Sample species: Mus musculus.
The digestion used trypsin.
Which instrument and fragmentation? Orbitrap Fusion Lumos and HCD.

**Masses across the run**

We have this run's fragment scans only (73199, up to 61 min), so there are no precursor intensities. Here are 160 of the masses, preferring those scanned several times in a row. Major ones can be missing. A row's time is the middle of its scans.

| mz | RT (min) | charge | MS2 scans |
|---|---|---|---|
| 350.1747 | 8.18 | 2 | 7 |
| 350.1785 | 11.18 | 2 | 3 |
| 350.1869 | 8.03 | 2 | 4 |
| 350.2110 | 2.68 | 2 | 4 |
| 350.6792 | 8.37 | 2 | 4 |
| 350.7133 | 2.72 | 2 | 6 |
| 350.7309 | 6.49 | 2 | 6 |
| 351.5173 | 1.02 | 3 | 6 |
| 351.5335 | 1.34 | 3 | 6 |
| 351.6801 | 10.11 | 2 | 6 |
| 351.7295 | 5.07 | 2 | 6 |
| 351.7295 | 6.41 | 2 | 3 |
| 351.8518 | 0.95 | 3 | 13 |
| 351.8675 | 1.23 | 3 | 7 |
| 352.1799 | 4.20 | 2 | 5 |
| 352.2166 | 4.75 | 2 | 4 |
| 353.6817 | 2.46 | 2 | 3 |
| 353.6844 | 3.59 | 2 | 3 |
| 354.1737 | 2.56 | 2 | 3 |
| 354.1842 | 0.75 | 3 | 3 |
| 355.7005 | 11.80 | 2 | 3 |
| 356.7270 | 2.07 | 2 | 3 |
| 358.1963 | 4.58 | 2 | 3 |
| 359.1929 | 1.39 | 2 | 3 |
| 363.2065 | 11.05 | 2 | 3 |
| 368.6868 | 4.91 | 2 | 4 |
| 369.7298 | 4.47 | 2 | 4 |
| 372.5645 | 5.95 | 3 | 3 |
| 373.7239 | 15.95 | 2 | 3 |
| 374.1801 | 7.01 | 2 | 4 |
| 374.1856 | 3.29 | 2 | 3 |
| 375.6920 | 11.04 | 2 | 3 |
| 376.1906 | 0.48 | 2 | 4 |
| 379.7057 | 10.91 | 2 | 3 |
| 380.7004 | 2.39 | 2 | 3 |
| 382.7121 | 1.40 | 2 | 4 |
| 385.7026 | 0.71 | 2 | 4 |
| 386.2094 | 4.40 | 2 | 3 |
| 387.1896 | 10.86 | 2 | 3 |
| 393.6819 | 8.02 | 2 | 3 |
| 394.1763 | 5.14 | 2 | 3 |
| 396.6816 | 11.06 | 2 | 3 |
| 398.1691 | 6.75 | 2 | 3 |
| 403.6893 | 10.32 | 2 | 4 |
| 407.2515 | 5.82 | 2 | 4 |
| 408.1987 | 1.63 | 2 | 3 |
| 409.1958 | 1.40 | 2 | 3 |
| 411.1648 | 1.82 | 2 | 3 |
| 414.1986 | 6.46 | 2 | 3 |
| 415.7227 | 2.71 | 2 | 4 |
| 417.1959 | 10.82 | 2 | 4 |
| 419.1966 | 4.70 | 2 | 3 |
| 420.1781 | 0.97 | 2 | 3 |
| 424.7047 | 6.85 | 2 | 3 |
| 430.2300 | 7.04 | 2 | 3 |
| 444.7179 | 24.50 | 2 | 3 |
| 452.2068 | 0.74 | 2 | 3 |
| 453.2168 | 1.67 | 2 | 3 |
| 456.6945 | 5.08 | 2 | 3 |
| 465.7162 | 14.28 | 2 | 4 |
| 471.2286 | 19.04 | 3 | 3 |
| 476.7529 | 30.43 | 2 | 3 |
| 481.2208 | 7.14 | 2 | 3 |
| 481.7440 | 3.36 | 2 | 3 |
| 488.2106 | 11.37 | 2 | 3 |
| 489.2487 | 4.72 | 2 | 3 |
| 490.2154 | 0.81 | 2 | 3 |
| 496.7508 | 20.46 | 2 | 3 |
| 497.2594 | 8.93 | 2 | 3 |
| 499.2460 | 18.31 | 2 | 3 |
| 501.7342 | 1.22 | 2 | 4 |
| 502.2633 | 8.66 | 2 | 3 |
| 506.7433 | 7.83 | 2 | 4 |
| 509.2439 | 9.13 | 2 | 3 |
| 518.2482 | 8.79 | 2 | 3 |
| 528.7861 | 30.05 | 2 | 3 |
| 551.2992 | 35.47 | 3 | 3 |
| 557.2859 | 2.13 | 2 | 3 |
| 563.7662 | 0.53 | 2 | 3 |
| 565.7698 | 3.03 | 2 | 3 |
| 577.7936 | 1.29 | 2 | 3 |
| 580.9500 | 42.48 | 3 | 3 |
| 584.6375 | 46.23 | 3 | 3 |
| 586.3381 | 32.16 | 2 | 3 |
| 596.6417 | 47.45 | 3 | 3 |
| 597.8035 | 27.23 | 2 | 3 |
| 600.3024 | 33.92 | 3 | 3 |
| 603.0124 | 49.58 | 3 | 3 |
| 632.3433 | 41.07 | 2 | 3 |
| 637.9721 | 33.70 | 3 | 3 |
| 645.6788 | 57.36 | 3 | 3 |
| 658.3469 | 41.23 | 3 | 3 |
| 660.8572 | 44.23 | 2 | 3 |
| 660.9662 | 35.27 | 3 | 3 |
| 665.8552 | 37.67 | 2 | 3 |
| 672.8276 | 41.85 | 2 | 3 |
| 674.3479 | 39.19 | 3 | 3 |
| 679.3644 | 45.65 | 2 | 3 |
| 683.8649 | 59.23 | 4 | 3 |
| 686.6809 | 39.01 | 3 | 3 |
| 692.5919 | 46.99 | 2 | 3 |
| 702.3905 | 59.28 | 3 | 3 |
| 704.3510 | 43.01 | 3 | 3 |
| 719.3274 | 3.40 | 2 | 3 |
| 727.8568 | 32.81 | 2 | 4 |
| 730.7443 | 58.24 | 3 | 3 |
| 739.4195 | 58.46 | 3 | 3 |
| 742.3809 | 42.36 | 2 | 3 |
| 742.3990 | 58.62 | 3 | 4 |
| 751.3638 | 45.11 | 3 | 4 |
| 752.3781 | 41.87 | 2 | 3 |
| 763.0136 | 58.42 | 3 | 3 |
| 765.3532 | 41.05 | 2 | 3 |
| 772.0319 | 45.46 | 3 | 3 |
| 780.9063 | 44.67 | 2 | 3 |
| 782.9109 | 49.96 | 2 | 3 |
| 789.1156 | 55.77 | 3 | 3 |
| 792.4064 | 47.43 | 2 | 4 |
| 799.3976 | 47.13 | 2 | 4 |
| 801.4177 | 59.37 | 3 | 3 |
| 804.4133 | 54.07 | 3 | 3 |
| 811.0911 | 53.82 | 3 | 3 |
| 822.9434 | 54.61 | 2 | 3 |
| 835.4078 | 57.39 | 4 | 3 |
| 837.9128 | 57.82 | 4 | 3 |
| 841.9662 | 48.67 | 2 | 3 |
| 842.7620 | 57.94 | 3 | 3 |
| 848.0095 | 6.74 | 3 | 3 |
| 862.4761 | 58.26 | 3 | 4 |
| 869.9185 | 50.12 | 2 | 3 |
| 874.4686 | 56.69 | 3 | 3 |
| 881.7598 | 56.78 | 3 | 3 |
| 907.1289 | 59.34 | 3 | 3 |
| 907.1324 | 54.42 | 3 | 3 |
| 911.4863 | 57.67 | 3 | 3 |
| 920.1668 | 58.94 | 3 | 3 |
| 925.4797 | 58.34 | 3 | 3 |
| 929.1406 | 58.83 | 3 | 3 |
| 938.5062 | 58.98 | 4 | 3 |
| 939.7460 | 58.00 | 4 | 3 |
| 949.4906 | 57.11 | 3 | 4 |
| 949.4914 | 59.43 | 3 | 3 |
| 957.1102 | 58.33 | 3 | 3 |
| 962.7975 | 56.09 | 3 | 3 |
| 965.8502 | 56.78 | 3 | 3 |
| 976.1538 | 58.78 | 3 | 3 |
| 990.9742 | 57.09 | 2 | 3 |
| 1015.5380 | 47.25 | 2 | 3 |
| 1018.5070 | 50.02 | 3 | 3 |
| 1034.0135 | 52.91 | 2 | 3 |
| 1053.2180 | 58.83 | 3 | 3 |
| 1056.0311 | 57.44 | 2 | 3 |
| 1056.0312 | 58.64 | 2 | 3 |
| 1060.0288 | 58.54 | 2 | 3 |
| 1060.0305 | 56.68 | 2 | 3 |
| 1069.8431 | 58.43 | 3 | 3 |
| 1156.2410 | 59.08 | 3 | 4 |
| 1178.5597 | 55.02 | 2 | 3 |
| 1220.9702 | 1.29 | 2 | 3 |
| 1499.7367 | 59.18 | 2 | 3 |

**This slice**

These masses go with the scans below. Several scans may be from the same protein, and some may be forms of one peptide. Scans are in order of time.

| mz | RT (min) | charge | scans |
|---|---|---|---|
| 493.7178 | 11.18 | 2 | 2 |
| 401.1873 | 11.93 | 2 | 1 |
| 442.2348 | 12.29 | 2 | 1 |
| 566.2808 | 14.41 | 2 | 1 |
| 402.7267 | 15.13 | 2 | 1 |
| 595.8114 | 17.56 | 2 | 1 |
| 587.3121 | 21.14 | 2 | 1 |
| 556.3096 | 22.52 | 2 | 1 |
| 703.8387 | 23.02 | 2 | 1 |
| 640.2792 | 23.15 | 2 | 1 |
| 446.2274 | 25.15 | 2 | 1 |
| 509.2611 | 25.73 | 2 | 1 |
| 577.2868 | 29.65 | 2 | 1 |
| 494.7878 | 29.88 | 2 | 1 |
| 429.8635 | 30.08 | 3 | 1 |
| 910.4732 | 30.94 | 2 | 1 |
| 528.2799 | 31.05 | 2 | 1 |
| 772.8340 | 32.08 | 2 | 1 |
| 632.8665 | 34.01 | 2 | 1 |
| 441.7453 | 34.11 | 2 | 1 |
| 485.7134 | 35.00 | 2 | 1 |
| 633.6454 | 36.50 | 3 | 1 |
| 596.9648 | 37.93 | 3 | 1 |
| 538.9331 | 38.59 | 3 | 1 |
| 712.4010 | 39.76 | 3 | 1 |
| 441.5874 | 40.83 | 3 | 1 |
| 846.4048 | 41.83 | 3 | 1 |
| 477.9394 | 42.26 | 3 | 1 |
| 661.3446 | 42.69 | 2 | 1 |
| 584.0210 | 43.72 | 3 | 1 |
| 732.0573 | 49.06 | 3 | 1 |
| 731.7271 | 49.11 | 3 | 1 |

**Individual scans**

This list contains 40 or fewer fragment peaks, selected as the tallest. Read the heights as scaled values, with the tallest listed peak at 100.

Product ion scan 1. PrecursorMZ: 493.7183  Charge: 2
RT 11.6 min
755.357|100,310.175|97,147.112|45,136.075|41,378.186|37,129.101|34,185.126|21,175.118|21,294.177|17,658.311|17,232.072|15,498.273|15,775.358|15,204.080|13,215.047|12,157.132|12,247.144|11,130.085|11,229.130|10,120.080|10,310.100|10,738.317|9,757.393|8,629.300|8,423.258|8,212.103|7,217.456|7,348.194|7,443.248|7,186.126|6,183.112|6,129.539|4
Call: AC[Carbamidomethyl]PC[Carbamidomethyl]SHVR [98%]
From: Autophagy-related protein 2 homolog A (Atg2a, Q6P4T0)
Fragment annotation:
| m/z | ion |
|---|---|
| 755.36 | y(6) |
| 378.19 | y(6) 2+ |
| 175.12 | y(1) |
| 658.31 | y(5) |
| 232.07 | b(2) |
| 498.27 | y(4) |
| 204.08 | a(2) |

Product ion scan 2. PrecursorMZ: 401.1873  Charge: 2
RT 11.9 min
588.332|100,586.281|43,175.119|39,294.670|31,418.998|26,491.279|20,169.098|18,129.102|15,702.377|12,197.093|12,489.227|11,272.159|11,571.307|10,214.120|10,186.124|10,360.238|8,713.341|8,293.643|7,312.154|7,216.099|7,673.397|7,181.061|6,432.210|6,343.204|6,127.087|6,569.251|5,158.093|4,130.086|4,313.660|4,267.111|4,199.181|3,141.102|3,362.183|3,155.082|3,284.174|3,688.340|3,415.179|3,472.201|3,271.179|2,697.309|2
Call: SQPGPC[Carbamidomethyl]R [95%]
From: A-kinase anchor protein 1, mitochondrial (Akap1, O08715)
Fragment annotation:
| m/z | ion |
|---|---|
| 586.28 | y(5) |
| 175.12 | y(1) |
| 489.23 | y(4) |
| 293.64 | y(5) 2+ |
| 216.10 | b(2) |
| 432.21 | y(3) |
| 569.25 | y(5)-NH3 |
| 158.09 | y(1)-NH3 |
| 415.18 | y(3)-NH3 |
| 472.20 | y(4)-NH3 |
| 697.31 | y(6)-NH3 |

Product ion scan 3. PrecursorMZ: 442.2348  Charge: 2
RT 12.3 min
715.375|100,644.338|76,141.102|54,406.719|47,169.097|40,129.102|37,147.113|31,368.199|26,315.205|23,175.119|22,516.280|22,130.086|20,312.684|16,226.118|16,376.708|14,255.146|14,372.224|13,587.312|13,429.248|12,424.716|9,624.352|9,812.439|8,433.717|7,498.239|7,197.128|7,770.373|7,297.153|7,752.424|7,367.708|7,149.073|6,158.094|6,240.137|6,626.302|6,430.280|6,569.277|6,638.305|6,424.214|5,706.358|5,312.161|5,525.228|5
Call: APAGASGGPAK [99%]
From: Nucleolar protein 14 (Nop14, Q8R3N1)
Fragment annotation:
| m/z | ion |
|---|---|
| 715.38 | y(9) |
| 644.34 | y(8) |
| 141.10 | a(2) |
| 406.72 | y(10) 2+ |
| 169.10 | b(2) |
| 129.10 | y(1)-H2O |
| 147.11 | y(1) |
| 368.20 | b(5) |
| 315.21 | y(3) |
| 516.28 | y(6) |
| 130.09 | y(1)-NH3 |
| 226.12 | int. PAG |
| 372.22 | y(4) |
| 587.31 | y(7) |
| 429.25 | y(5) |
| 812.44 | y(10) |
| 433.72 | parent-NH3 2+ |
| 297.15 | b(4) |
| 240.14 | b(3) |
| 569.28 | b(8) |

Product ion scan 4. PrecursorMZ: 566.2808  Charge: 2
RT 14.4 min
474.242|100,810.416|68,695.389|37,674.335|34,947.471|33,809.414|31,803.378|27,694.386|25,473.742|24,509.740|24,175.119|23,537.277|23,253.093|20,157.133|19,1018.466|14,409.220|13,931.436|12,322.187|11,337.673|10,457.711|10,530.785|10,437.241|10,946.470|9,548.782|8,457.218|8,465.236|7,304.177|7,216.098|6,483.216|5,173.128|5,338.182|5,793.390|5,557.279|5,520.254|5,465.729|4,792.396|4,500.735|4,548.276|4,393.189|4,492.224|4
Call: LSQEHQAYR [99%]
From: Bis(5'-nucleosyl)-tetraphosphatase [asymmetrical] (Nudt2, P56380)
Fragment annotation:
| m/z | ion |
|---|---|
| 674.34 | y(5) |
| 803.38 | y(6) |
| 509.74 | y(8) 2+ |
| 175.12 | y(1) |
| 537.28 | y(4) |
| 1018.47 | y(8) |
| 409.22 | y(3) |
| 931.44 | y(7) |
| 337.67 | y(5) 2+ |
| 457.71 | y(7)-NH3 2+ |
| 457.22 | y(7)-H2O 2+ |
| 173.13 | a(2) |
| 338.18 | y(2) |
| 557.28 | parent-H2O 2+ |
| 520.25 | y(4)-NH3 |
| 500.74 | y(8)-H2O 2+ |
| 393.19 | y(6)-H2O 2+ |
Likely also present: AIHDKEYVR/2 at m/z 565.80, with b(3) 322.19, y(5) 694.39, y(6) 809.41, y(7) 946.47

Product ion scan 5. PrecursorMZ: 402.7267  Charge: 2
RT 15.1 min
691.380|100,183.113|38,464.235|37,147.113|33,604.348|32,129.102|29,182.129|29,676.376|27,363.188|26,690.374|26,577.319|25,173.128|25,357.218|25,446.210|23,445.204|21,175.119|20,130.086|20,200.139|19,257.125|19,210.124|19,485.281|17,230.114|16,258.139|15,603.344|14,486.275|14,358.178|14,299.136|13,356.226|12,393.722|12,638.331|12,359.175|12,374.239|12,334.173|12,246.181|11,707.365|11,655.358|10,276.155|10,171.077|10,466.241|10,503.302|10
Call: QVLTSEK [99%]
From: Complement C3 (C3, P01027)
Fragment annotation:
| m/z | ion |
|---|---|
| 464.24 | y(4) |
| 147.11 | y(1) |
| 129.10 | y(1)-H2O |
| 363.19 | y(3) |
| 577.32 | y(5) |
| 130.09 | y(1)-NH3 |
| 200.14 | a(2) |
| 210.12 | b(2)-H2O |
| 393.72 | parent-H2O 2+ |
| 276.16 | y(2) |

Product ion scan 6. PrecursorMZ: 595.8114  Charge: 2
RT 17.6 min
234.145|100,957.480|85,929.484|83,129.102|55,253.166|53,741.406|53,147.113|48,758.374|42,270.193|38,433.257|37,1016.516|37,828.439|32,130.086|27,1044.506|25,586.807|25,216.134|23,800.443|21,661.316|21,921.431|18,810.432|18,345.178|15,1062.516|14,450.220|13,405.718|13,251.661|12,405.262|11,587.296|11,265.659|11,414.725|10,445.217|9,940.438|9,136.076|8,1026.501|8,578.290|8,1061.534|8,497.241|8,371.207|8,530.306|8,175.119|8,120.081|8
Call: LRYPPNSESK [99%]
From: Aldehyde dehydrogenase family 3 member A2 (Aldh3a2, P47740)
Fragment annotation:
| m/z | ion |
|---|---|
| 234.15 | y(2) |
| 957.48 | b(8) |
| 929.48 | a(8) |
| 129.10 | y(1)-H2O |
| 253.17 | b(2)-NH3 |
| 741.41 | b(6) |
| 147.11 | y(1) |
| 758.37 | y(7) |
| 270.19 | b(2) |
| 433.26 | b(3) |
| 1016.52 | a(9) |
| 828.44 | b(7) |
| 130.09 | y(1)-NH3 |
| 1044.51 | b(9) |
| 586.81 | parent-H2O 2+ |
| 216.13 | y(2)-H2O |
| 800.44 | a(7) |
| 661.32 | y(6) |
| 921.43 | y(8) |
| 810.43 | b(7)-H2O |
| 345.18 | y(3)-H2O |
| 450.22 | y(4) |
| 405.72 | b(7)-H2O 2+ |
| 405.26 | a(3) |
| 587.30 | parent-NH3 2+ |
| 414.73 | b(7) 2+ |
| 136.08 | imm Y |
| 1026.50 | b(9)-H2O |
| 371.21 | b(6) 2+ |
| 530.31 | b(4) |

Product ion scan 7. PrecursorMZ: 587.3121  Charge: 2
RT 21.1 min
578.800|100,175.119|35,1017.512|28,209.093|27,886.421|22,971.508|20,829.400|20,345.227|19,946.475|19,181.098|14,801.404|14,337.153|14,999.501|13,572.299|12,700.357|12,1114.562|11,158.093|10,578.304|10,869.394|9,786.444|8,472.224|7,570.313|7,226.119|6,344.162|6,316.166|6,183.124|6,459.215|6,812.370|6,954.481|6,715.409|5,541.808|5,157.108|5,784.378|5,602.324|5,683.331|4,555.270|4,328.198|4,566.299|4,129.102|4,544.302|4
Call: RAC[Carbamidomethyl]ALQEGLR [99%]
From: Formimidoyltransferase-cyclodeaminase (Ftcd, Q91XD4)
Fragment annotation:
| m/z | ion |
|---|---|
| 578.80 | parent-NH3 2+ |
| 175.12 | y(1) |
| 1017.51 | y(9) |
| 886.42 | b(8) |
| 971.51 | a(9) |
| 829.40 | b(7) |
| 345.23 | y(3) |
| 946.48 | y(8) |
| 801.40 | a(7) |
| 999.50 | b(9) |
| 572.30 | b(5) |
| 700.36 | b(6) |
| 158.09 | y(1)-NH3 |
| 578.30 | parent-H2O 2+ |
| 869.39 | b(8)-NH3 |
| 786.44 | y(7) |
| 459.22 | b(4) |
| 812.37 | b(7)-NH3 |
| 715.41 | y(6) |
| 157.11 | y(1)-H2O |
| 602.32 | y(5) |
| 683.33 | b(6)-NH3 |
| 555.27 | b(5)-NH3 |
| 328.20 | y(3)-NH3 |
| 544.30 | a(5) |

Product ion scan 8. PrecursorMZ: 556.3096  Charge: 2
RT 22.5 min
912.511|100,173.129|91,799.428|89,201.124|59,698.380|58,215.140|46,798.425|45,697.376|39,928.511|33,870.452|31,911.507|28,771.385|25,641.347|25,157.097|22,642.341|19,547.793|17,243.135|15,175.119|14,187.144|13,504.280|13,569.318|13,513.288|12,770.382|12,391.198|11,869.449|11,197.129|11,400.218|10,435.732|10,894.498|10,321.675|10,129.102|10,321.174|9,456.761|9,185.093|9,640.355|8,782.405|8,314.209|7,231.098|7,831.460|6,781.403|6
Call: TVLTGASGHLR [90%]
From: Complement C3 (C3, P01027)
Fragment annotation:
| m/z | ion |
|---|---|
| 173.13 | a(2) |
| 201.12 | b(2) |
| 798.43 | y(8) |
| 697.38 | y(7) |
| 911.51 | y(9) |
| 175.12 | y(1) |
| 569.32 | y(5) |
| 391.20 | y(8)-NH3 2+ |
| 640.36 | y(6) |
| 314.21 | b(3) |
| 781.40 | y(8)-NH3 |

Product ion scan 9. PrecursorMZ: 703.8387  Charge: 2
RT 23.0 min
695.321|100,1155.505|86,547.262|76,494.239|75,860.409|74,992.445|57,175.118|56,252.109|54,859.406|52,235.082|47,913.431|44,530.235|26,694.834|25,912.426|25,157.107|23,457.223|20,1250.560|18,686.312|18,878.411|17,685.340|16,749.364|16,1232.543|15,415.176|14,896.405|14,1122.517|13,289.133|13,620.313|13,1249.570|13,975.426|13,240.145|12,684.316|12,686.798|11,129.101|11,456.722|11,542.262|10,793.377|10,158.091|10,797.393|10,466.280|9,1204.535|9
Call: RQFDHLDSTMR via the M+1 peak [99%]
From: Formimidoyltransferase-cyclodeaminase (Ftcd, Q91XD4)
Fragment annotation:
| m/z | ion |
|---|---|
| 547.26 | b(4) |
| 494.24 | y(4) |
| 860.41 | y(7) M+1 |
| 175.12 | y(1) |
| 859.41 | y(7) |
| 913.43 | b(7) M+1 |
| 530.24 | b(4)-NH3 |
| 694.83 | parent-NH3 2+ |
| 912.43 | b(7) |
| 157.11 | y(1)-H2O |
| 457.22 | b(7) 2+ M+1 |
| 1232.54 | y(10)-NH3 |
| 289.13 | y(2)-NH3 |
| 1249.57 | y(10) |
| 684.32 | b(5) |
| 456.72 | b(7) 2+ |
| 158.09 | y(1)-NH3 |
| 797.39 | b(6) |

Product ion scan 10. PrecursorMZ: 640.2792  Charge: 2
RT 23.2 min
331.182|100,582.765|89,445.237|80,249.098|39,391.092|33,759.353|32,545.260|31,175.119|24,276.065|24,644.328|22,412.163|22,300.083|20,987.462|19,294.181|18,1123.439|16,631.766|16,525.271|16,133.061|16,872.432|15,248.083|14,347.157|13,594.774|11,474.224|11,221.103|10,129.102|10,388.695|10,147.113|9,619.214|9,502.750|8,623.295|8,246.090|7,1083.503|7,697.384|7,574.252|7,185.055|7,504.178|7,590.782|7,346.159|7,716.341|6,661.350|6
Call: DC[Carbamidomethyl]DLDVAC[Carbamidomethyl]RR [99%]
From: Aldehyde dehydrogenase family 3 member A2 (Aldh3a2, P47740) (or a close relative)
Fragment annotation:
| m/z | ion |
|---|---|
| 331.18 | y(5) 2+ |
| 582.77 | y(9) 2+ |
| 445.24 | y(7) 2+ |
| 391.09 | b(3) |
| 759.35 | y(6)-NH3 |
| 545.26 | y(4)-NH3 |
| 175.12 | y(1) |
| 276.07 | b(2) |
| 644.33 | y(5)-NH3 |
| 987.46 | y(8)-NH3 |
| 631.77 | parent-NH3 2+ |
| 872.43 | y(7)-NH3 |
| 474.22 | y(3)-NH3 |
| 388.70 | y(6) 2+ |
| 502.75 | y(8) 2+ |
| 574.25 | y(9)-NH3 2+ |
| 504.18 | b(4) |
| 661.35 | y(5) |

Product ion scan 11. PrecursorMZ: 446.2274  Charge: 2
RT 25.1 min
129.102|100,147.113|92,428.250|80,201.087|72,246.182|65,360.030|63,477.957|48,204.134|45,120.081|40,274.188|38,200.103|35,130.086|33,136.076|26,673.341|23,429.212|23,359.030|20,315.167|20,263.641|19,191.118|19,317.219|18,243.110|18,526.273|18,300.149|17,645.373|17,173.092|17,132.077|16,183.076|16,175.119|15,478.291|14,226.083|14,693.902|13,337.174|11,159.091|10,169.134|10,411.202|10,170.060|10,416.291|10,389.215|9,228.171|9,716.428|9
Call: AFFHDVR [98%]
From: Antiviral innate immune response receptor RIG-I (Rigi, Q6Q899)
Fragment annotation:
| m/z | ion |
|---|---|
| 120.08 | imm F |
| 274.19 | y(2) |
| 673.34 | y(5) |
| 263.64 | y(4) 2+ |
| 191.12 | a(2) |
| 526.27 | y(4) |
| 175.12 | y(1) |
| 337.17 | y(5) 2+ |
| 389.22 | y(3) |

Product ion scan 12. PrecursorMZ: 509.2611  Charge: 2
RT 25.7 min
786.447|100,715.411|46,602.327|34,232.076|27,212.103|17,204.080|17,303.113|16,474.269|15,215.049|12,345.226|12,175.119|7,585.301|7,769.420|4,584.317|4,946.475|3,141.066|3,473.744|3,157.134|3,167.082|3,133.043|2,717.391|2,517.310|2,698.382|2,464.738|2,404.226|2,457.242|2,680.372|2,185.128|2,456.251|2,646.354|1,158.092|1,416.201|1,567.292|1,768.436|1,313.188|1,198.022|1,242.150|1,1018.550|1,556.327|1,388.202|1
Compared with scan 7, the neutral mass is about 156.10 Da lighter. Shared peaks include that scan's y(1), y(3), y(5), y(6), y(7) and y(8). Moved by the same mass: scan 7's b(4) to 303.11 (b(3) here), b(5) to 416.20 (b(4) here).
Call: AC[Carbamidomethyl]ALQEGLR [99%]
From: Formimidoyltransferase-cyclodeaminase (Ftcd, Q91XD4)
Fragment annotation:
| m/z | ion |
|---|---|
| 786.45 | y(7) |
| 715.41 | y(6) |
| 602.33 | y(5) |
| 232.08 | b(2) |
| 204.08 | a(2) |
| 303.11 | b(3) |
| 474.27 | y(4) |
| 345.23 | y(3) |
| 175.12 | y(1) |
| 585.30 | y(5)-NH3 |
| 769.42 | y(7)-NH3 |
| 584.32 | y(5)-H2O |
| 946.48 | y(8) |
| 473.74 | y(8) 2+ |
| 157.13 | int. AL-CO |
| 133.04 | imm C(cam) |
| 698.38 | y(6)-NH3 |
| 464.74 | y(8)-H2O 2+ |
| 457.24 | y(4)-NH3 |
| 185.13 | int. AL |
| 456.25 | y(4)-H2O |
| 158.09 | y(1)-NH3 |
| 416.20 | b(4) |
| 768.44 | y(7)-H2O |
| 313.19 | int. ALQ |
| 242.15 | int. LQ |
| 388.20 | a(4) |

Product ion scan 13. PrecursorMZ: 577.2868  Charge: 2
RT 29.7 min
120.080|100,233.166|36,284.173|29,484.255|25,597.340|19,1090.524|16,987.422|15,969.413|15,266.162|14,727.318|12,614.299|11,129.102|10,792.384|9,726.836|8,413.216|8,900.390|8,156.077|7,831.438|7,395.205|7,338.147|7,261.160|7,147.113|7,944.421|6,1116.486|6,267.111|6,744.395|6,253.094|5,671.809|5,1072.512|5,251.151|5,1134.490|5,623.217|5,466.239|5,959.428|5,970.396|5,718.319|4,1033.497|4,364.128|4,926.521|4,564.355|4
Call: HLIVTPAGC[Carbamidomethyl]GE [35%]
From: Complement C3 (C3, P01027), if the peptide is right
Fragment annotation:
| m/z | ion |
|---|---|
| 251.15 | b(2) |
| 466.24 | b(9)-H2O 2+ |
| 564.36 | b(5) |

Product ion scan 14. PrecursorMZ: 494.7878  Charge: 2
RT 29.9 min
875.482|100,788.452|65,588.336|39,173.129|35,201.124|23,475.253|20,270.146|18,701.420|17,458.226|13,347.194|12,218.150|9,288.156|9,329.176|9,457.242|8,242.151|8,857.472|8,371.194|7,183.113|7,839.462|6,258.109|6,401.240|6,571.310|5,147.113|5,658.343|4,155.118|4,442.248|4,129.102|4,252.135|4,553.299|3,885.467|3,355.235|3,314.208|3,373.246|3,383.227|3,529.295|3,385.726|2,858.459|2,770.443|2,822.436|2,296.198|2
Call: ISSLLQEAK [99%]
From: Formimidoyltransferase-cyclodeaminase (Ftcd, Q91XD4)
Fragment annotation:
| m/z | ion |
|---|---|
| 875.48 | y(8) |
| 788.45 | y(7) |
| 588.34 | y(5) |
| 173.13 | a(2) |
| 201.12 | b(2) |
| 475.25 | y(4) |
| 270.15 | b(3)-H2O |
| 701.42 | y(6) |
| 458.23 | y(4)-NH3 |
| 347.19 | y(3) |
| 218.15 | y(2) |
| 288.16 | b(3) |
| 457.24 | y(4)-H2O |
| 242.15 | int. LQ |
| 857.47 | y(8)-H2O |
| 371.19 | int. LQE |
| 183.11 | b(2)-H2O |
| 258.11 | int. QE |
| 401.24 | b(4) |
| 571.31 | y(5)-NH3 |
| 147.11 | y(1) |
| 129.10 | y(1)-H2O |
| 355.24 | int. LLQ |
| 314.21 | int. SLL |
| 373.25 | a(4) |
| 383.23 | b(4)-H2O |
| 385.73 | y(7)-H2O 2+ |
| 858.46 | y(8)-NH3 |
| 770.44 | y(7)-H2O |
| 296.20 | int. SLL-H2O |

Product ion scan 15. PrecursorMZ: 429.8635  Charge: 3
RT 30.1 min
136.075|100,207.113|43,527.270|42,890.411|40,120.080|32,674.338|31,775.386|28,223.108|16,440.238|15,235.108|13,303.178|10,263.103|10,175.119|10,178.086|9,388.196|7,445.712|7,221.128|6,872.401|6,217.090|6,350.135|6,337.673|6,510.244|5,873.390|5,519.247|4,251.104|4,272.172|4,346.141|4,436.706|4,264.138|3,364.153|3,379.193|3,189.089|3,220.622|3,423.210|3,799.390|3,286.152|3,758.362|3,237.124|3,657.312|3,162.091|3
Call: YSFDTFSHQR [99%]
From: Aldehyde dehydrogenase family 3 member A2 (Aldh3a2, P47740)
Fragment annotation:
| m/z | ion |
|---|---|
| 136.08 | imm Y |
| 207.11 | int. SF-CO |
| 527.27 | y(4) |
| 890.41 | y(7) |
| 120.08 | imm F |
| 674.34 | y(5) |
| 775.39 | y(6) |
| 223.11 | a(2) |
| 440.24 | y(3) |
| 235.11 | int. SF |
| 303.18 | y(2) |
| 263.10 | int. FD |
| 175.12 | y(1) |
| 388.20 | y(6) 2+ |
| 445.71 | y(7) 2+ |
| 872.40 | y(7)-H2O |
| 350.14 | int. SFD |
| 337.67 | y(5) 2+ |
| 510.24 | y(4)-NH3 |
| 873.39 | y(7)-NH3 |
| 519.25 | y(8) 2+ |
| 251.10 | b(2) |
| 346.14 | int. FDT-H2O |
| 436.71 | y(7)-H2O 2+ |
| 264.14 | y(4) 2+ |
| 364.15 | int. FDT |
| 379.19 | y(6)-H2O 2+ |
| 220.62 | y(3) 2+ |
| 423.21 | y(3)-NH3 |
| 286.15 | y(2)-NH3 |
| 758.36 | y(6)-NH3 |
| 657.31 | y(5)-NH3 |

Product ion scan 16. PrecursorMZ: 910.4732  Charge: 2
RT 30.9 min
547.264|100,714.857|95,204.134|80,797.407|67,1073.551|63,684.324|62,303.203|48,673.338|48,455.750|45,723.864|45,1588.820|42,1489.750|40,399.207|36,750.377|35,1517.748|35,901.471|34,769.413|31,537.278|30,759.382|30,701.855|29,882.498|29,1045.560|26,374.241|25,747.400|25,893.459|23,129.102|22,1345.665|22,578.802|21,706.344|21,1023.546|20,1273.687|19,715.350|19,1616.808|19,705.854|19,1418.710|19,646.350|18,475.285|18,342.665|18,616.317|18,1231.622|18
Call: QRFDHILYTGNTAVGK [98%]
From: Aldehyde dehydrogenase family 3 member A2 (Aldh3a2, P47740)
Fragment annotation:
| m/z | ion |
|---|---|
| 547.26 | b(4) |
| 714.86 | b(12)-H2O 2+ |
| 204.13 | y(2) |
| 797.41 | b(6) |
| 1073.55 | b(8) |
| 684.32 | b(5) |
| 303.20 | y(3) |
| 673.34 | b(11) 2+ |
| 723.86 | b(12) 2+ |
| 1588.82 | a(14) |
| 1489.75 | a(13) |
| 750.38 | b(13)-H2O 2+ |
| 1517.75 | b(13) |
| 901.47 | parent-H2O 2+ |
| 769.41 | a(6) |
| 537.28 | b(8) 2+ |
| 759.38 | b(13) 2+ |
| 1045.56 | a(8) |
| 374.24 | y(4) |
| 747.40 | y(8) |
| 893.46 | b(7)-NH3 |
| 129.10 | y(1)-H2O |
| 1345.67 | b(11) |
| 578.80 | b(9)-H2O 2+ |
| 1023.55 | y(10) |
| 1273.69 | y(12) |
| 715.35 | b(12)-NH3 2+ |
| 1616.81 | b(14) |
| 646.35 | y(7) |
| 475.29 | y(5) |
| 616.32 | b(10) 2+ |
| 1231.62 | b(10) |

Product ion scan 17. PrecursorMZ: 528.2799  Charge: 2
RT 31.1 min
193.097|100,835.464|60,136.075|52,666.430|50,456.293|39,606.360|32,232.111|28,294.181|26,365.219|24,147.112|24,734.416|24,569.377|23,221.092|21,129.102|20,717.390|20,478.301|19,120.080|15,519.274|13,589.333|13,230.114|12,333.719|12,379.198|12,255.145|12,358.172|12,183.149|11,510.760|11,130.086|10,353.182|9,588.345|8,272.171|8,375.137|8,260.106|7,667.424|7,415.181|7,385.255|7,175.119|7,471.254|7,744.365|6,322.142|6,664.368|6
Call: GYTQQLAFK [99%]
From: Complement C3 (C3, P01027)
Fragment annotation:
| m/z | ion |
|---|---|
| 193.10 | a(2) |
| 835.46 | y(7) |
| 136.08 | imm Y |
| 606.36 | y(5) |
| 294.18 | y(2) |
| 365.22 | y(3) |
| 147.11 | y(1) |
| 734.42 | y(6) |
| 221.09 | b(2) |
| 129.10 | y(1)-H2O |
| 717.39 | y(6)-NH3 |
| 478.30 | y(4) |
| 120.08 | imm F |
| 519.27 | parent-H2O 2+ |
| 589.33 | y(5)-NH3 |
| 230.11 | int. TQ |
| 358.17 | int. TQQ |
| 130.09 | y(1)-NH3 |
| 471.25 | int. TQQL |
| 744.37 | b(7)-H2O |
| 322.14 | b(3) |

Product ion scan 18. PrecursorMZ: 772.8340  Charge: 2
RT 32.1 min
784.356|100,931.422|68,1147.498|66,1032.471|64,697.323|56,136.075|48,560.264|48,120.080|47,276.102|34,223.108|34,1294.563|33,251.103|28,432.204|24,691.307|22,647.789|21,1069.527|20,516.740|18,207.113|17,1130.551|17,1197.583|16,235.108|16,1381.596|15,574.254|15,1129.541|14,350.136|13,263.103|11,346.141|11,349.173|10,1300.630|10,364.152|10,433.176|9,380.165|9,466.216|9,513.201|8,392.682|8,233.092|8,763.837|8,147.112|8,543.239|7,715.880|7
Compared with scan 15, this peptide measures about 257.08 Da heavier. The peaks in common include that scan's b(2). Shifted by that mass, divided by the ion's charge: that scan's y(1) to 432.20 (y(3) here), y(2) to 560.26 (y(4) here), y(3) to 697.32 (y(5) here), y(4) to 784.36 (y(6) here), y(4) 2+ to 392.68 (y(6) 2+ here).
Call: YSFDTFSHQRPC[Carbamidomethyl] [99%]
From: Aldehyde dehydrogenase family 3 member A2 (Aldh3a2, P47740)
Fragment annotation:
| m/z | ion |
|---|---|
| 784.36 | y(6) |
| 931.42 | y(7) |
| 1147.50 | y(9) |
| 1032.47 | y(8) |
| 697.32 | y(5) |
| 136.08 | imm Y |
| 560.26 | y(4) |
| 120.08 | imm F |
| 276.10 | y(2) |
| 223.11 | a(2) |
| 1294.56 | y(10) |
| 251.10 | b(2) |
| 432.20 | y(3) |
| 691.31 | y(11) 2+ |
| 647.79 | y(10) 2+ |
| 516.74 | y(8) 2+ |
| 207.11 | int. SF-CO |
| 235.11 | int. SF |
| 1381.60 | y(11) |
| 574.25 | y(9) 2+ |
| 350.14 | int. SFD |
| 263.10 | int. FD |
| 346.14 | int. FDT-H2O |
| 364.15 | int. FDT |
| 380.17 | b(3)-H2O |
| 466.22 | y(7) 2+ |
| 513.20 | b(4) |
| 392.68 | y(6) 2+ |
| 233.09 | b(2)-H2O |
| 763.84 | parent-H2O 2+ |
| 543.24 | y(4)-NH3 |

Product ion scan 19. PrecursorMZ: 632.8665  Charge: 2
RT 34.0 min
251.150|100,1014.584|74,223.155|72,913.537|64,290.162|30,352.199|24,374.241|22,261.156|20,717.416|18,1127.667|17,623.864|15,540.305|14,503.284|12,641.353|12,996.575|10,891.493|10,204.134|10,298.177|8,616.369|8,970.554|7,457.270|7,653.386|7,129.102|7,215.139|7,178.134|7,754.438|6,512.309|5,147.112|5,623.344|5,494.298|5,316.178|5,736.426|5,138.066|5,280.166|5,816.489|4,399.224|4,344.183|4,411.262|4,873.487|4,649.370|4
Call: HLTPVTLELGGK [99%]
From: Aldehyde dehydrogenase family 3 member A2 (Aldh3a2, P47740) (or a close relative)
Fragment annotation:
| m/z | ion |
|---|---|
| 251.15 | b(2) |
| 1014.58 | y(10) |
| 223.16 | a(2) |
| 913.54 | y(9) |
| 352.20 | b(3) |
| 374.24 | y(4) |
| 261.16 | y(3) |
| 717.42 | y(7) |
| 1127.67 | y(11) |
| 623.86 | parent-H2O 2+ |
| 540.31 | int. PVTLE |
| 503.28 | y(5) |
| 996.58 | y(10)-H2O |
| 891.49 | b(8) |
| 204.13 | y(2) |
| 298.18 | int. TPV |
| 616.37 | y(6) |
| 457.27 | y(9) 2+ |
| 653.39 | int. PVTLEL |
| 129.10 | y(1)-H2O |
| 215.14 | int. LT |
| 147.11 | y(1) |
| 316.18 | b(6)-H2O 2+ |
| 280.17 | int. TPV-H2O |
| 816.49 | y(8) |
| 399.22 | int. TPVT |
| 344.18 | int. TLE |
| 411.26 | int. LTPV |
| 873.49 | b(8)-H2O |
| 649.37 | b(6) |

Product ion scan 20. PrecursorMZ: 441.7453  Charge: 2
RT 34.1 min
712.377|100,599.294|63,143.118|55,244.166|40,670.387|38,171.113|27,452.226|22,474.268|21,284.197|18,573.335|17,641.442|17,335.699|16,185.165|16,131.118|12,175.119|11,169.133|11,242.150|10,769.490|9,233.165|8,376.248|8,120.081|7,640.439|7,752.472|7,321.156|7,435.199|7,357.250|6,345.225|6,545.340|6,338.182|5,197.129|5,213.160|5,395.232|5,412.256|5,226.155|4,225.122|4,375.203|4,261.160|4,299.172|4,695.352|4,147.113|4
Call: AVLFNYR [99%]
From: Complement C3 (C3, P01027)
Fragment annotation:
| m/z | ion |
|---|---|
| 712.38 | y(5) |
| 599.29 | y(4) |
| 143.12 | a(2) |
| 171.11 | b(2) |
| 452.23 | y(3) |
| 474.27 | int. VLFN |
| 284.20 | b(3) |
| 185.17 | int. VL-CO |
| 175.12 | y(1) |
| 233.17 | int. LF-CO |
| 120.08 | imm F |
| 321.16 | y(2)-NH3 |
| 435.20 | y(3)-NH3 |
| 338.18 | y(2) |
| 213.16 | int. VL |
| 375.20 | int. LFN |
| 261.16 | int. LF |
| 695.35 | y(5)-NH3 |

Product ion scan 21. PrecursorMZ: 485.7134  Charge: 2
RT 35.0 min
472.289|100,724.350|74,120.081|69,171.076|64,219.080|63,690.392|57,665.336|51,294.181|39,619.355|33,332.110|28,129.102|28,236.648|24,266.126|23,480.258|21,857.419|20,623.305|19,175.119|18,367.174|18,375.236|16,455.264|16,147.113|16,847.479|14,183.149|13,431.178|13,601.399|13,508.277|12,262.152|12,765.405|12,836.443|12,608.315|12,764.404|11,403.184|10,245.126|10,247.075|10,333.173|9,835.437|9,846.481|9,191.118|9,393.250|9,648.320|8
Call: DMTDDVFK [99%]
From: Formimidoyltransferase-cyclodeaminase (Ftcd, Q91XD4)
Fragment annotation:
| m/z | ion |
|---|---|
| 724.35 | y(6) |
| 120.08 | imm F |
| 219.08 | a(2) |
| 294.18 | y(2) |
| 332.11 | int. TDD |
| 129.10 | y(1)-H2O |
| 623.31 | y(5) |
| 147.11 | y(1) |
| 431.18 | int. TDDV |
| 508.28 | y(4) |
| 247.08 | b(2) |
| 393.25 | y(3) |

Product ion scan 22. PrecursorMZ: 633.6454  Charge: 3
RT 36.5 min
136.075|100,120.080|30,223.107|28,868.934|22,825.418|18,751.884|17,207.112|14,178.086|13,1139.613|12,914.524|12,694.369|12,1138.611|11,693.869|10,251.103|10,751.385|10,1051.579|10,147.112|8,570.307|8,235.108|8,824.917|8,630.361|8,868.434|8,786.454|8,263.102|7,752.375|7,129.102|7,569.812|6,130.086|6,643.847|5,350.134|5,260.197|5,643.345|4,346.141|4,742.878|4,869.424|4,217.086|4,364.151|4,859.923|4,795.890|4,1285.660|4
Compared with scan 18, this peptide measures about 354.26 Da heavier. Recurring here: scan 18's b(2). Moved by the same mass: scan 18's y(2) to 630.36 (y(5) here), y(3) to 786.45 (y(6) here), y(4) to 914.52 (y(7) here), y(5) to 1051.58 (y(8) here), y(6) to 1138.61 (y(9) here).
Call: YSFDTFSHQRPC[Carbamidomethyl]LLK [99%]
From: Aldehyde dehydrogenase family 3 member A2 (Aldh3a2, P47740)
Fragment annotation:
| m/z | ion |
|---|---|
| 136.08 | imm Y |
| 120.08 | imm F |
| 223.11 | a(2) |
| 751.88 | y(12) 2+ M+1 |
| 207.11 | int. SF-CO |
| 1139.61 | y(9) M+1 |
| 914.52 | y(7) |
| 694.37 | y(11) 2+ M+1 |
| 1138.61 | y(9) |
| 693.87 | y(11) 2+ |
| 251.10 | b(2) |
| 751.39 | y(12) 2+ |
| 1051.58 | y(8) |
| 147.11 | y(1) |
| 235.11 | int. SF |
| 824.92 | y(13) 2+ |
| 630.36 | y(5) |
| 868.43 | y(14) 2+ |
| 786.45 | y(6) |
| 263.10 | int. FD |
| 129.10 | y(1)-H2O |
| 569.81 | y(9) 2+ |
| 130.09 | y(1)-NH3 |
| 643.85 | y(10) 2+ M+1 |
| 350.13 | int. SFD |
| 260.20 | y(2) |
| 643.35 | y(10) 2+ |
| 346.14 | int. FDT-H2O |
| 742.88 | y(12)-NH3 2+ |
| 364.15 | int. FDT |
| 859.92 | y(14)-NH3 2+ |

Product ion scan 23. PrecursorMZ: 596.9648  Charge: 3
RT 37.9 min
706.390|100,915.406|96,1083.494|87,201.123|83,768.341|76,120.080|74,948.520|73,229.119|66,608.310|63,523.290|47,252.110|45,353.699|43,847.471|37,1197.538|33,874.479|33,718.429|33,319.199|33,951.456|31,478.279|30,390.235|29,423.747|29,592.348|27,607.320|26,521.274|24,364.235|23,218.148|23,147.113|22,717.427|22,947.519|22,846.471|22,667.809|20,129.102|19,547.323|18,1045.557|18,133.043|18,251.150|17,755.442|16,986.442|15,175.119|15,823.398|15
Call: VELLHNPAFC[Carbamidomethyl]SMATAK [99%]
From: Complement C3 (C3, P01027)
Fragment annotation:
| m/z | ion |
|---|---|
| 706.39 | b(6) |
| 915.41 | y(8) |
| 1083.49 | y(10) |
| 201.12 | a(2) |
| 768.34 | y(7) |
| 120.08 | imm F |
| 229.12 | b(2) |
| 608.31 | y(6) |
| 252.11 | int. HN |
| 353.70 | b(6) 2+ |
| 1197.54 | y(11) |
| 874.48 | b(8) |
| 319.20 | y(3) |
| 478.28 | int. LLHN |
| 390.24 | y(4) |
| 592.35 | b(5) |
| 521.27 | y(5) |
| 364.24 | int. LLH |
| 218.15 | y(2) |
| 147.11 | y(1) |
| 667.81 | y(12) 2+ |
| 129.10 | y(1)-H2O |
| 133.04 | imm C(cam) |
| 251.15 | int. LH |
| 986.44 | y(9) |
Likely also present: FPTEGLSSVVR/2 at m/z 596.32, with y(1) 175.12, y(5) 547.32, y(7) 717.43, y(8) 846.47, y(9) 947.52

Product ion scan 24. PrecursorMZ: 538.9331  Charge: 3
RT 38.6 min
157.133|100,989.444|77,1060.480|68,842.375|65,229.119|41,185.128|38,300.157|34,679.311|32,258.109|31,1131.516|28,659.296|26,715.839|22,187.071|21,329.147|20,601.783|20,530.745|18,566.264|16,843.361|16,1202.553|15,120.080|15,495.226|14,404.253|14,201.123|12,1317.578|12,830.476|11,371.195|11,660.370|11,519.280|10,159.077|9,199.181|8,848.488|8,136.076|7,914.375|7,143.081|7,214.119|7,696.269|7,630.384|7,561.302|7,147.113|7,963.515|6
Call: ALLDAAAFYC[Carbamidomethyl]DKEK [99%]
From: Formimidoyltransferase-cyclodeaminase (Ftcd, Q91XD4)
Fragment annotation:
| m/z | ion |
|---|---|
| 157.13 | a(2) |
| 989.44 | y(7) |
| 1060.48 | y(8) |
| 842.38 | y(6) |
| 229.12 | int. LD |
| 185.13 | b(2) |
| 300.16 | int. LDA |
| 679.31 | y(5) |
| 258.11 | int. DAA |
| 1131.52 | y(9) |
| 659.30 | y(11) 2+ |
| 715.84 | y(12) 2+ |
| 187.07 | int. DA |
| 329.15 | int. DAAA |
| 601.78 | y(10) 2+ |
| 530.75 | y(8) 2+ |
| 566.26 | y(9) 2+ |
| 1202.55 | y(10) |
| 120.08 | imm F |
| 495.23 | y(7) 2+ |
| 404.25 | y(3) |
| 201.12 | int. LD-CO |
| 1317.58 | y(11) |
| 371.20 | int. LDAA |
| 519.28 | y(4) |
| 159.08 | int. DA-CO |
| 136.08 | imm Y |
| 143.08 | int. AA |
| 214.12 | int. AAA |
| 147.11 | y(1) |

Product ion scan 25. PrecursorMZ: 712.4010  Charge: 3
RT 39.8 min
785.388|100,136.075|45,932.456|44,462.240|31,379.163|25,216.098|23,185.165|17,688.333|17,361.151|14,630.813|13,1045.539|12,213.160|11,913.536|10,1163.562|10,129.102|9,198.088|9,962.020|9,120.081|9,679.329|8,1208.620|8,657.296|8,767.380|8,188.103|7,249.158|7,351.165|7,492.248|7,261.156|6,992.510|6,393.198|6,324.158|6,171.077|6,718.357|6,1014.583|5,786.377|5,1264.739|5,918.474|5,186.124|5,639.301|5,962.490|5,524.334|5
Call: IVMEAAAK[Carbamidomethyl]HLTPVTLELGGK [35%]
From: Aldehyde dehydrogenase family 3 member A2 (Aldh3a2, P47740), if the peptide is right
Fragment annotation:
| m/z | ion |
|---|---|
| 185.17 | a(2) |
| 213.16 | b(2) |
| 913.54 | y(9) |
| 129.10 | y(1)-H2O |
| 962.02 | y(18) 2+ |
| 261.16 | y(3) |
| 1014.58 | y(10) |
| 186.12 | y(2)-H2O |

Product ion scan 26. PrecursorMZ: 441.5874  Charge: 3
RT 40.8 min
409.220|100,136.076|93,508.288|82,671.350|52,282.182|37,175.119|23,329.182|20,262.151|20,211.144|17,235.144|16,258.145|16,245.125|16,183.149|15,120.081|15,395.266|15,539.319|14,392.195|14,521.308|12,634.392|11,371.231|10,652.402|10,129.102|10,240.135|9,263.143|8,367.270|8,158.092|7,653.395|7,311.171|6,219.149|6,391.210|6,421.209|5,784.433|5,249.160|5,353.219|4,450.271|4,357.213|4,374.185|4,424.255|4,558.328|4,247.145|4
Call: EKPLALYVFSR [98%]
From: Aldehyde dehydrogenase family 3 member A2 (Aldh3a2, P47740)
Fragment annotation:
| m/z | ion |
|---|---|
| 409.22 | y(3) |
| 136.08 | imm Y |
| 508.29 | y(4) |
| 671.35 | y(5) |
| 282.18 | int. PLA |
| 175.12 | y(1) |
| 262.15 | y(2) |
| 211.14 | int. PL |
| 258.15 | b(2) |
| 245.13 | y(2)-NH3 |
| 183.15 | int. PL-CO |
| 120.08 | imm F |
| 395.27 | int. PLAL |
| 539.32 | b(5) |
| 392.20 | y(3)-NH3 |
| 521.31 | b(5)-H2O |
| 634.39 | b(6)-H2O |
| 652.40 | b(6) |
| 240.14 | b(2)-H2O |
| 158.09 | y(1)-NH3 |
| 219.15 | int. VF-CO |
| 391.21 | y(3)-H2O |
| 784.43 | y(6) |
| 450.27 | b(4)-H2O |
| 558.33 | int. PLALY |
| 247.15 | int. VF |

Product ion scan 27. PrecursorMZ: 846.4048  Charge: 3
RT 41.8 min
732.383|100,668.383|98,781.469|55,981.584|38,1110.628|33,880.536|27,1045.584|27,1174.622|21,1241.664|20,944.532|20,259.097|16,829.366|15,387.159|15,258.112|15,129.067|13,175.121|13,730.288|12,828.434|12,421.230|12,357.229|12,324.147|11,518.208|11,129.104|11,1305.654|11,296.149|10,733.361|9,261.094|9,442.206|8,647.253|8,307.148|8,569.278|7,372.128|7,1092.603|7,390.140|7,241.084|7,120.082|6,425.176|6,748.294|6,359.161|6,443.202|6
Call: not identified

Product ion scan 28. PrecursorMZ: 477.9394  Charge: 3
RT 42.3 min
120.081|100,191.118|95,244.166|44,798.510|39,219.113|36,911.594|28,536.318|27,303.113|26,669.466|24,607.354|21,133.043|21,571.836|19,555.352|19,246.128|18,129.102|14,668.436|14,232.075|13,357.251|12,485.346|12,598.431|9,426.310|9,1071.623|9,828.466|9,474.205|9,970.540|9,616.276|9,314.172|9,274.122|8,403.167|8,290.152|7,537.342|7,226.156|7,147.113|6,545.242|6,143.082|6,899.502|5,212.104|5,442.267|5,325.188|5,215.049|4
Call: AFAAC[Carbamidomethyl]LEAIKLPK [99%]
From: Formimidoyltransferase-cyclodeaminase (Ftcd, Q91XD4)
Fragment annotation:
| m/z | ion |
|---|---|
| 120.08 | imm F |
| 191.12 | a(2) |
| 244.17 | y(2) |
| 798.51 | y(7) |
| 219.11 | b(2) |
| 911.59 | y(8) |
| 536.32 | y(9) 2+ |
| 303.11 | int. AAC[Carbamidomethyl] |
| 669.47 | y(6) |
| 607.35 | y(11) 2+ |
| 133.04 | imm C(cam) |
| 571.84 | y(10) 2+ |
| 246.13 | int. C[Carbamidomethyl]L-CO |
| 129.10 | y(1)-H2O |
| 232.08 | int. AC[Carbamidomethyl] |
| 357.25 | y(3) |
| 485.35 | y(4) |
| 598.43 | y(5) |
| 426.31 | int. AIKL |
| 1071.62 | y(9) |
| 474.21 | int. AC[Carbamidomethyl]LE |
| 314.17 | int. LEA |
| 274.12 | int. C[Carbamidomethyl]L |
| 403.17 | int. C[Carbamidomethyl]LE |
| 290.15 | b(3) |
| 226.16 | y(2)-H2O |
| 147.11 | y(1) |
| 143.08 | int. AA |
| 442.27 | int. EAIK |

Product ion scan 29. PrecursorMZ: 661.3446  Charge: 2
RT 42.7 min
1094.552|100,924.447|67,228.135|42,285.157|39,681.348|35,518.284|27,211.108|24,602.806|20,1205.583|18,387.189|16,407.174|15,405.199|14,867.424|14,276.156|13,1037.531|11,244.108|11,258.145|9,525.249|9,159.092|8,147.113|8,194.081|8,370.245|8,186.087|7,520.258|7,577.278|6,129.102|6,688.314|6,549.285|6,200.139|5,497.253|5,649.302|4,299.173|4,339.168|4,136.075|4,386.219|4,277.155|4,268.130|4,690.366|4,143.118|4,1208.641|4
Call: VQGIGWYLEEK [99%]
From: Formimidoyltransferase-cyclodeaminase (Ftcd, Q91XD4)
Fragment annotation:
| m/z | ion |
|---|---|
| 1094.55 | y(9) |
| 924.45 | y(7) |
| 228.14 | b(2) |
| 285.16 | b(3) |
| 681.35 | y(5) |
| 518.28 | y(4) |
| 211.11 | b(2)-NH3 |
| 602.81 | y(10)-H2O 2+ |
| 1205.58 | y(10)-NH3 |
| 387.19 | y(3)-H2O |
| 407.17 | int. GWY |
| 405.20 | y(3) |
| 867.42 | y(6) |
| 276.16 | y(2) |
| 1037.53 | y(8) |
| 244.11 | int. GW |
| 258.15 | y(2)-H2O |
| 159.09 | imm W |
| 147.11 | y(1) |
| 186.09 | int. QG |
| 520.26 | int. IGWY |
| 129.10 | y(1)-H2O |
| 200.14 | a(2) |
| 299.17 | int. QGI |
| 136.08 | imm Y |
| 277.16 | int. YL |
| 268.13 | b(3)-NH3 |

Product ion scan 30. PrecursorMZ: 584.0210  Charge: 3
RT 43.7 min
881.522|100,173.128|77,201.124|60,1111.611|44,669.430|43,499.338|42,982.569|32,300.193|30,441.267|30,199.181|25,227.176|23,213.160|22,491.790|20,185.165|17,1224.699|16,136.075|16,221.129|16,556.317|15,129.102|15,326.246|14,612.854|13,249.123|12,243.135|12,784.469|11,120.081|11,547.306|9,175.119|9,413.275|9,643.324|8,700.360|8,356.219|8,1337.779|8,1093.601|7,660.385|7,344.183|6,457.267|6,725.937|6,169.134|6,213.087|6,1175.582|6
Call: TVVILIETPDGIPVKR [99%]
From: Complement C3 (C3, P01027)
Fragment annotation:
| m/z | ion |
|---|---|
| 881.52 | y(8) |
| 173.13 | a(2) |
| 201.12 | b(2) |
| 1111.61 | y(10) |
| 499.34 | y(4) |
| 982.57 | y(9) |
| 300.19 | b(3) |
| 441.27 | y(8) 2+ |
| 199.18 | int. IL-CO |
| 227.18 | int. IL |
| 213.16 | int. VI |
| 491.79 | y(9) 2+ |
| 185.17 | int. VI-CO |
| 1224.70 | y(11) |
| 556.32 | y(10) 2+ |
| 326.25 | int. VIL |
| 612.85 | y(11) 2+ |
| 243.14 | int. IE |
| 784.47 | y(7) |
| 547.31 | y(10)-H2O 2+ |
| 175.12 | y(1) |
| 413.28 | b(4) |
| 356.22 | int. LIE |
| 1337.78 | y(12) |
| 1093.60 | y(10)-H2O |
| 660.39 | y(12)-H2O 2+ |
| 344.18 | int. IET |
| 457.27 | int. LIET |
| 725.94 | y(13) 2+ |
| 213.09 | int. PD |

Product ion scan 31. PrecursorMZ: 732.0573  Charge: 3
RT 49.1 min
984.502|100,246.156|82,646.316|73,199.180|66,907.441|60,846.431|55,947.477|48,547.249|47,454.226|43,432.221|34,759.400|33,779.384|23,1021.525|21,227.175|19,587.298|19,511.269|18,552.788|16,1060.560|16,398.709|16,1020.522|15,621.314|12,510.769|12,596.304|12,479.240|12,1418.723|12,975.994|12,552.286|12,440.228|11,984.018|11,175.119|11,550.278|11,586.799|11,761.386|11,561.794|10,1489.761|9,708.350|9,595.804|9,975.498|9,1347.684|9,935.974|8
Call: LIPPFHAASAQ[Deamidated]LTSLVDADAR [95%]
From: Formimidoyltransferase-cyclodeaminase (Ftcd, Q91XD4)
Fragment annotation:
| m/z | ion |
|---|---|
| 984.50 | y(19) 2+ |
| 246.16 | y(2) |
| 646.32 | y(6) |
| 199.18 | a(2) |
| 846.43 | y(8) |
| 947.48 | y(9) |
| 547.25 | y(5) |
| 432.22 | y(4) |
| 759.40 | y(7) |
| 227.18 | b(2) |
| 1060.56 | y(10) |
| 621.31 | int. PPFHAA |
| 479.24 | int. PPFH |
| 1418.72 | y(14) |
| 975.99 | y(19)-NH3 2+ |
| 175.12 | y(1) |
| 550.28 | int. PPFHA |
| 586.80 | y(11)-NH3 2+ |
| 1489.76 | y(15) |
| 975.50 | y(19)-H2O 2+ |
| 1347.68 | y(13) |
| 935.97 | y(18) 2+ |

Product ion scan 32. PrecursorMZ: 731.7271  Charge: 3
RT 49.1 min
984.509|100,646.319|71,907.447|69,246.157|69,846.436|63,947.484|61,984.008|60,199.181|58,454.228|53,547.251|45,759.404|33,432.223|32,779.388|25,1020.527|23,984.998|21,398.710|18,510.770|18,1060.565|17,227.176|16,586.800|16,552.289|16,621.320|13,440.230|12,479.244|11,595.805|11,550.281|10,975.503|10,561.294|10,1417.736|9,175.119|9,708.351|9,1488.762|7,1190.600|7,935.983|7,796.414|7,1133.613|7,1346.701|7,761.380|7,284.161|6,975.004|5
Relative to scan 31, this peptide measures about 0.99 Da lighter. Recurring here: that scan's y(2), y(4), y(5), y(6), y(7), y(8), y(9) and y(10). Shifted by that mass, divided by the ion's charge: that scan's y(13) to 1346.70, y(14) to 1417.74, y(15) to 1488.76, y(19) 2+ to 984.01.
Call: LIPPFHAASAQLTSLVDADAR [99%]
From: Formimidoyltransferase-cyclodeaminase (Ftcd, Q91XD4)
Fragment annotation:
| m/z | ion |
|---|---|
| 984.51 | y(19) 2+ M+1 |
| 646.32 | y(6) |
| 246.16 | y(2) |
| 846.44 | y(8) |
| 947.48 | y(9) |
| 984.01 | y(19) 2+ |
| 199.18 | a(2) |
| 547.25 | y(5) |
| 759.40 | y(7) |
| 432.22 | y(4) |
| 1060.57 | y(10) |
| 227.18 | b(2) |
| 621.32 | int. PPFHAA |
| 479.24 | int. PPFH |
| 550.28 | int. PPFHA |
| 975.50 | y(19)-NH3 2+ |
| 1417.74 | y(14) |
| 175.12 | y(1) |
| 1488.76 | y(15) |
| 1133.61 | b(11) |
| 1346.70 | y(13) |
| 975.00 | y(19)-H2O 2+ |

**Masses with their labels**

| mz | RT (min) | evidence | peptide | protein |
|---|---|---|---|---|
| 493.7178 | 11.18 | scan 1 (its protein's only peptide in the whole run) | AC[Carbamidomethyl]PC[Carbamidomethyl]SHVR | Atg2a (rests on one peptide) |
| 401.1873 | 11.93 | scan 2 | SQPGPC[Carbamidomethyl]R | Akap1 |
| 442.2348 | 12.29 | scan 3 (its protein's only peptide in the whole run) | APAGASGGPAK | Nop14 (rests on one peptide) |
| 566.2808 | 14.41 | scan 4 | LSQEHQAYR | Nudt2 |
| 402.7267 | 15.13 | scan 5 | QVLTSEK | C3 |
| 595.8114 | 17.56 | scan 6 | LRYPPNSESK | Aldh3a2 |
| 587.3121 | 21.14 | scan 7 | RAC[Carbamidomethyl]ALQEGLR | Ftcd |
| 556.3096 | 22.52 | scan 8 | TVLTGASGHLR | C3 |
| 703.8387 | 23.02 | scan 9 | RQFDHLDSTMR via the M+1 peak | Ftcd |
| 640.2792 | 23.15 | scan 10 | DC[Carbamidomethyl]DLDVAC[Carbamidomethyl]RR | Aldh3a2 (or a close relative) |
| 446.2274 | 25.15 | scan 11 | AFFHDVR | Rigi |
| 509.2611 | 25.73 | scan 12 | AC[Carbamidomethyl]ALQEGLR | Ftcd |
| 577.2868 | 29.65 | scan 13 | HLIVTPAGC[Carbamidomethyl]GE (only a guess) | C3, if the peptide is right |
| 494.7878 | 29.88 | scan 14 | ISSLLQEAK | Ftcd |
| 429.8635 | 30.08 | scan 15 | YSFDTFSHQR | Aldh3a2 |
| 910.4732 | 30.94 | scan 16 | QRFDHILYTGNTAVGK | Aldh3a2 |
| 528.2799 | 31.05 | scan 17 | GYTQQLAFK | C3 |
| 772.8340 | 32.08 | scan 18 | YSFDTFSHQRPC[Carbamidomethyl] | Aldh3a2 |
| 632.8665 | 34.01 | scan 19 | HLTPVTLELGGK | Aldh3a2 (or a close relative) |
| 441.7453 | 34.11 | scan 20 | AVLFNYR | C3 |
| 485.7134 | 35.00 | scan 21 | DMTDDVFK | Ftcd |
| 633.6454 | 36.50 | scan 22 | YSFDTFSHQRPC[Carbamidomethyl]LLK | Aldh3a2 |
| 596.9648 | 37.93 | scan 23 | VELLHNPAFC[Carbamidomethyl]SMATAK | C3 |
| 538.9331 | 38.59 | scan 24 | ALLDAAAFYC[Carbamidomethyl]DKEK | Ftcd |
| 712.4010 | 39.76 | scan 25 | IVMEAAAK[Carbamidomethyl]HLTPVTLELGGK (only a guess) | Aldh3a2, if the peptide is right |
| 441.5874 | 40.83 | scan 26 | EKPLALYVFSR | Aldh3a2 |
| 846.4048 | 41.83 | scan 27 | unknown | - |
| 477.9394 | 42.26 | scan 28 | AFAAC[Carbamidomethyl]LEAIKLPK | Ftcd |
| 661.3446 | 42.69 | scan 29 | VQGIGWYLEEK | Ftcd |
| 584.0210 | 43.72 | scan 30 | TVVILIETPDGIPVKR | C3 |
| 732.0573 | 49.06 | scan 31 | LIPPFHAASAQ[Deamidated]LTSLVDADAR | Ftcd |
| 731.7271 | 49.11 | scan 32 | LIPPFHAASAQLTSLVDADAR | Ftcd |

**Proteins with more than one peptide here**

- Scans 5, 8, 17, 20, 23 and 30: 6 peptides of Complement C3 (C3, P01027). These scans cover residues 68-85, 163-178, 849-855, 864-879 and 1052-1060 of its 1663 residues. Scan 13 may belong here too.
- Scans 6, 10, 15, 16, 18, 19, 22 and 26: 8 peptides of Aldehyde dehydrogenase family 3 member A2 (Aldh3a2, P47740). These scans cover residues 176-191, 200-211, 219-228, 356-366, 414-428 and 438-447 of its 484 residues. 2 of the peptides could also come from a close relative. Scan 25 may belong here too.
- Scans 7, 9, 12, 14, 21, 24, 28, 29, 31 and 32: 9 peptides of Formimidoyltransferase-cyclodeaminase (Ftcd, Q91XD4). These scans cover residues 219-229, 277-290, 382-392, 394-427, 436-445, 504-511 and 518-526 of its 541 residues.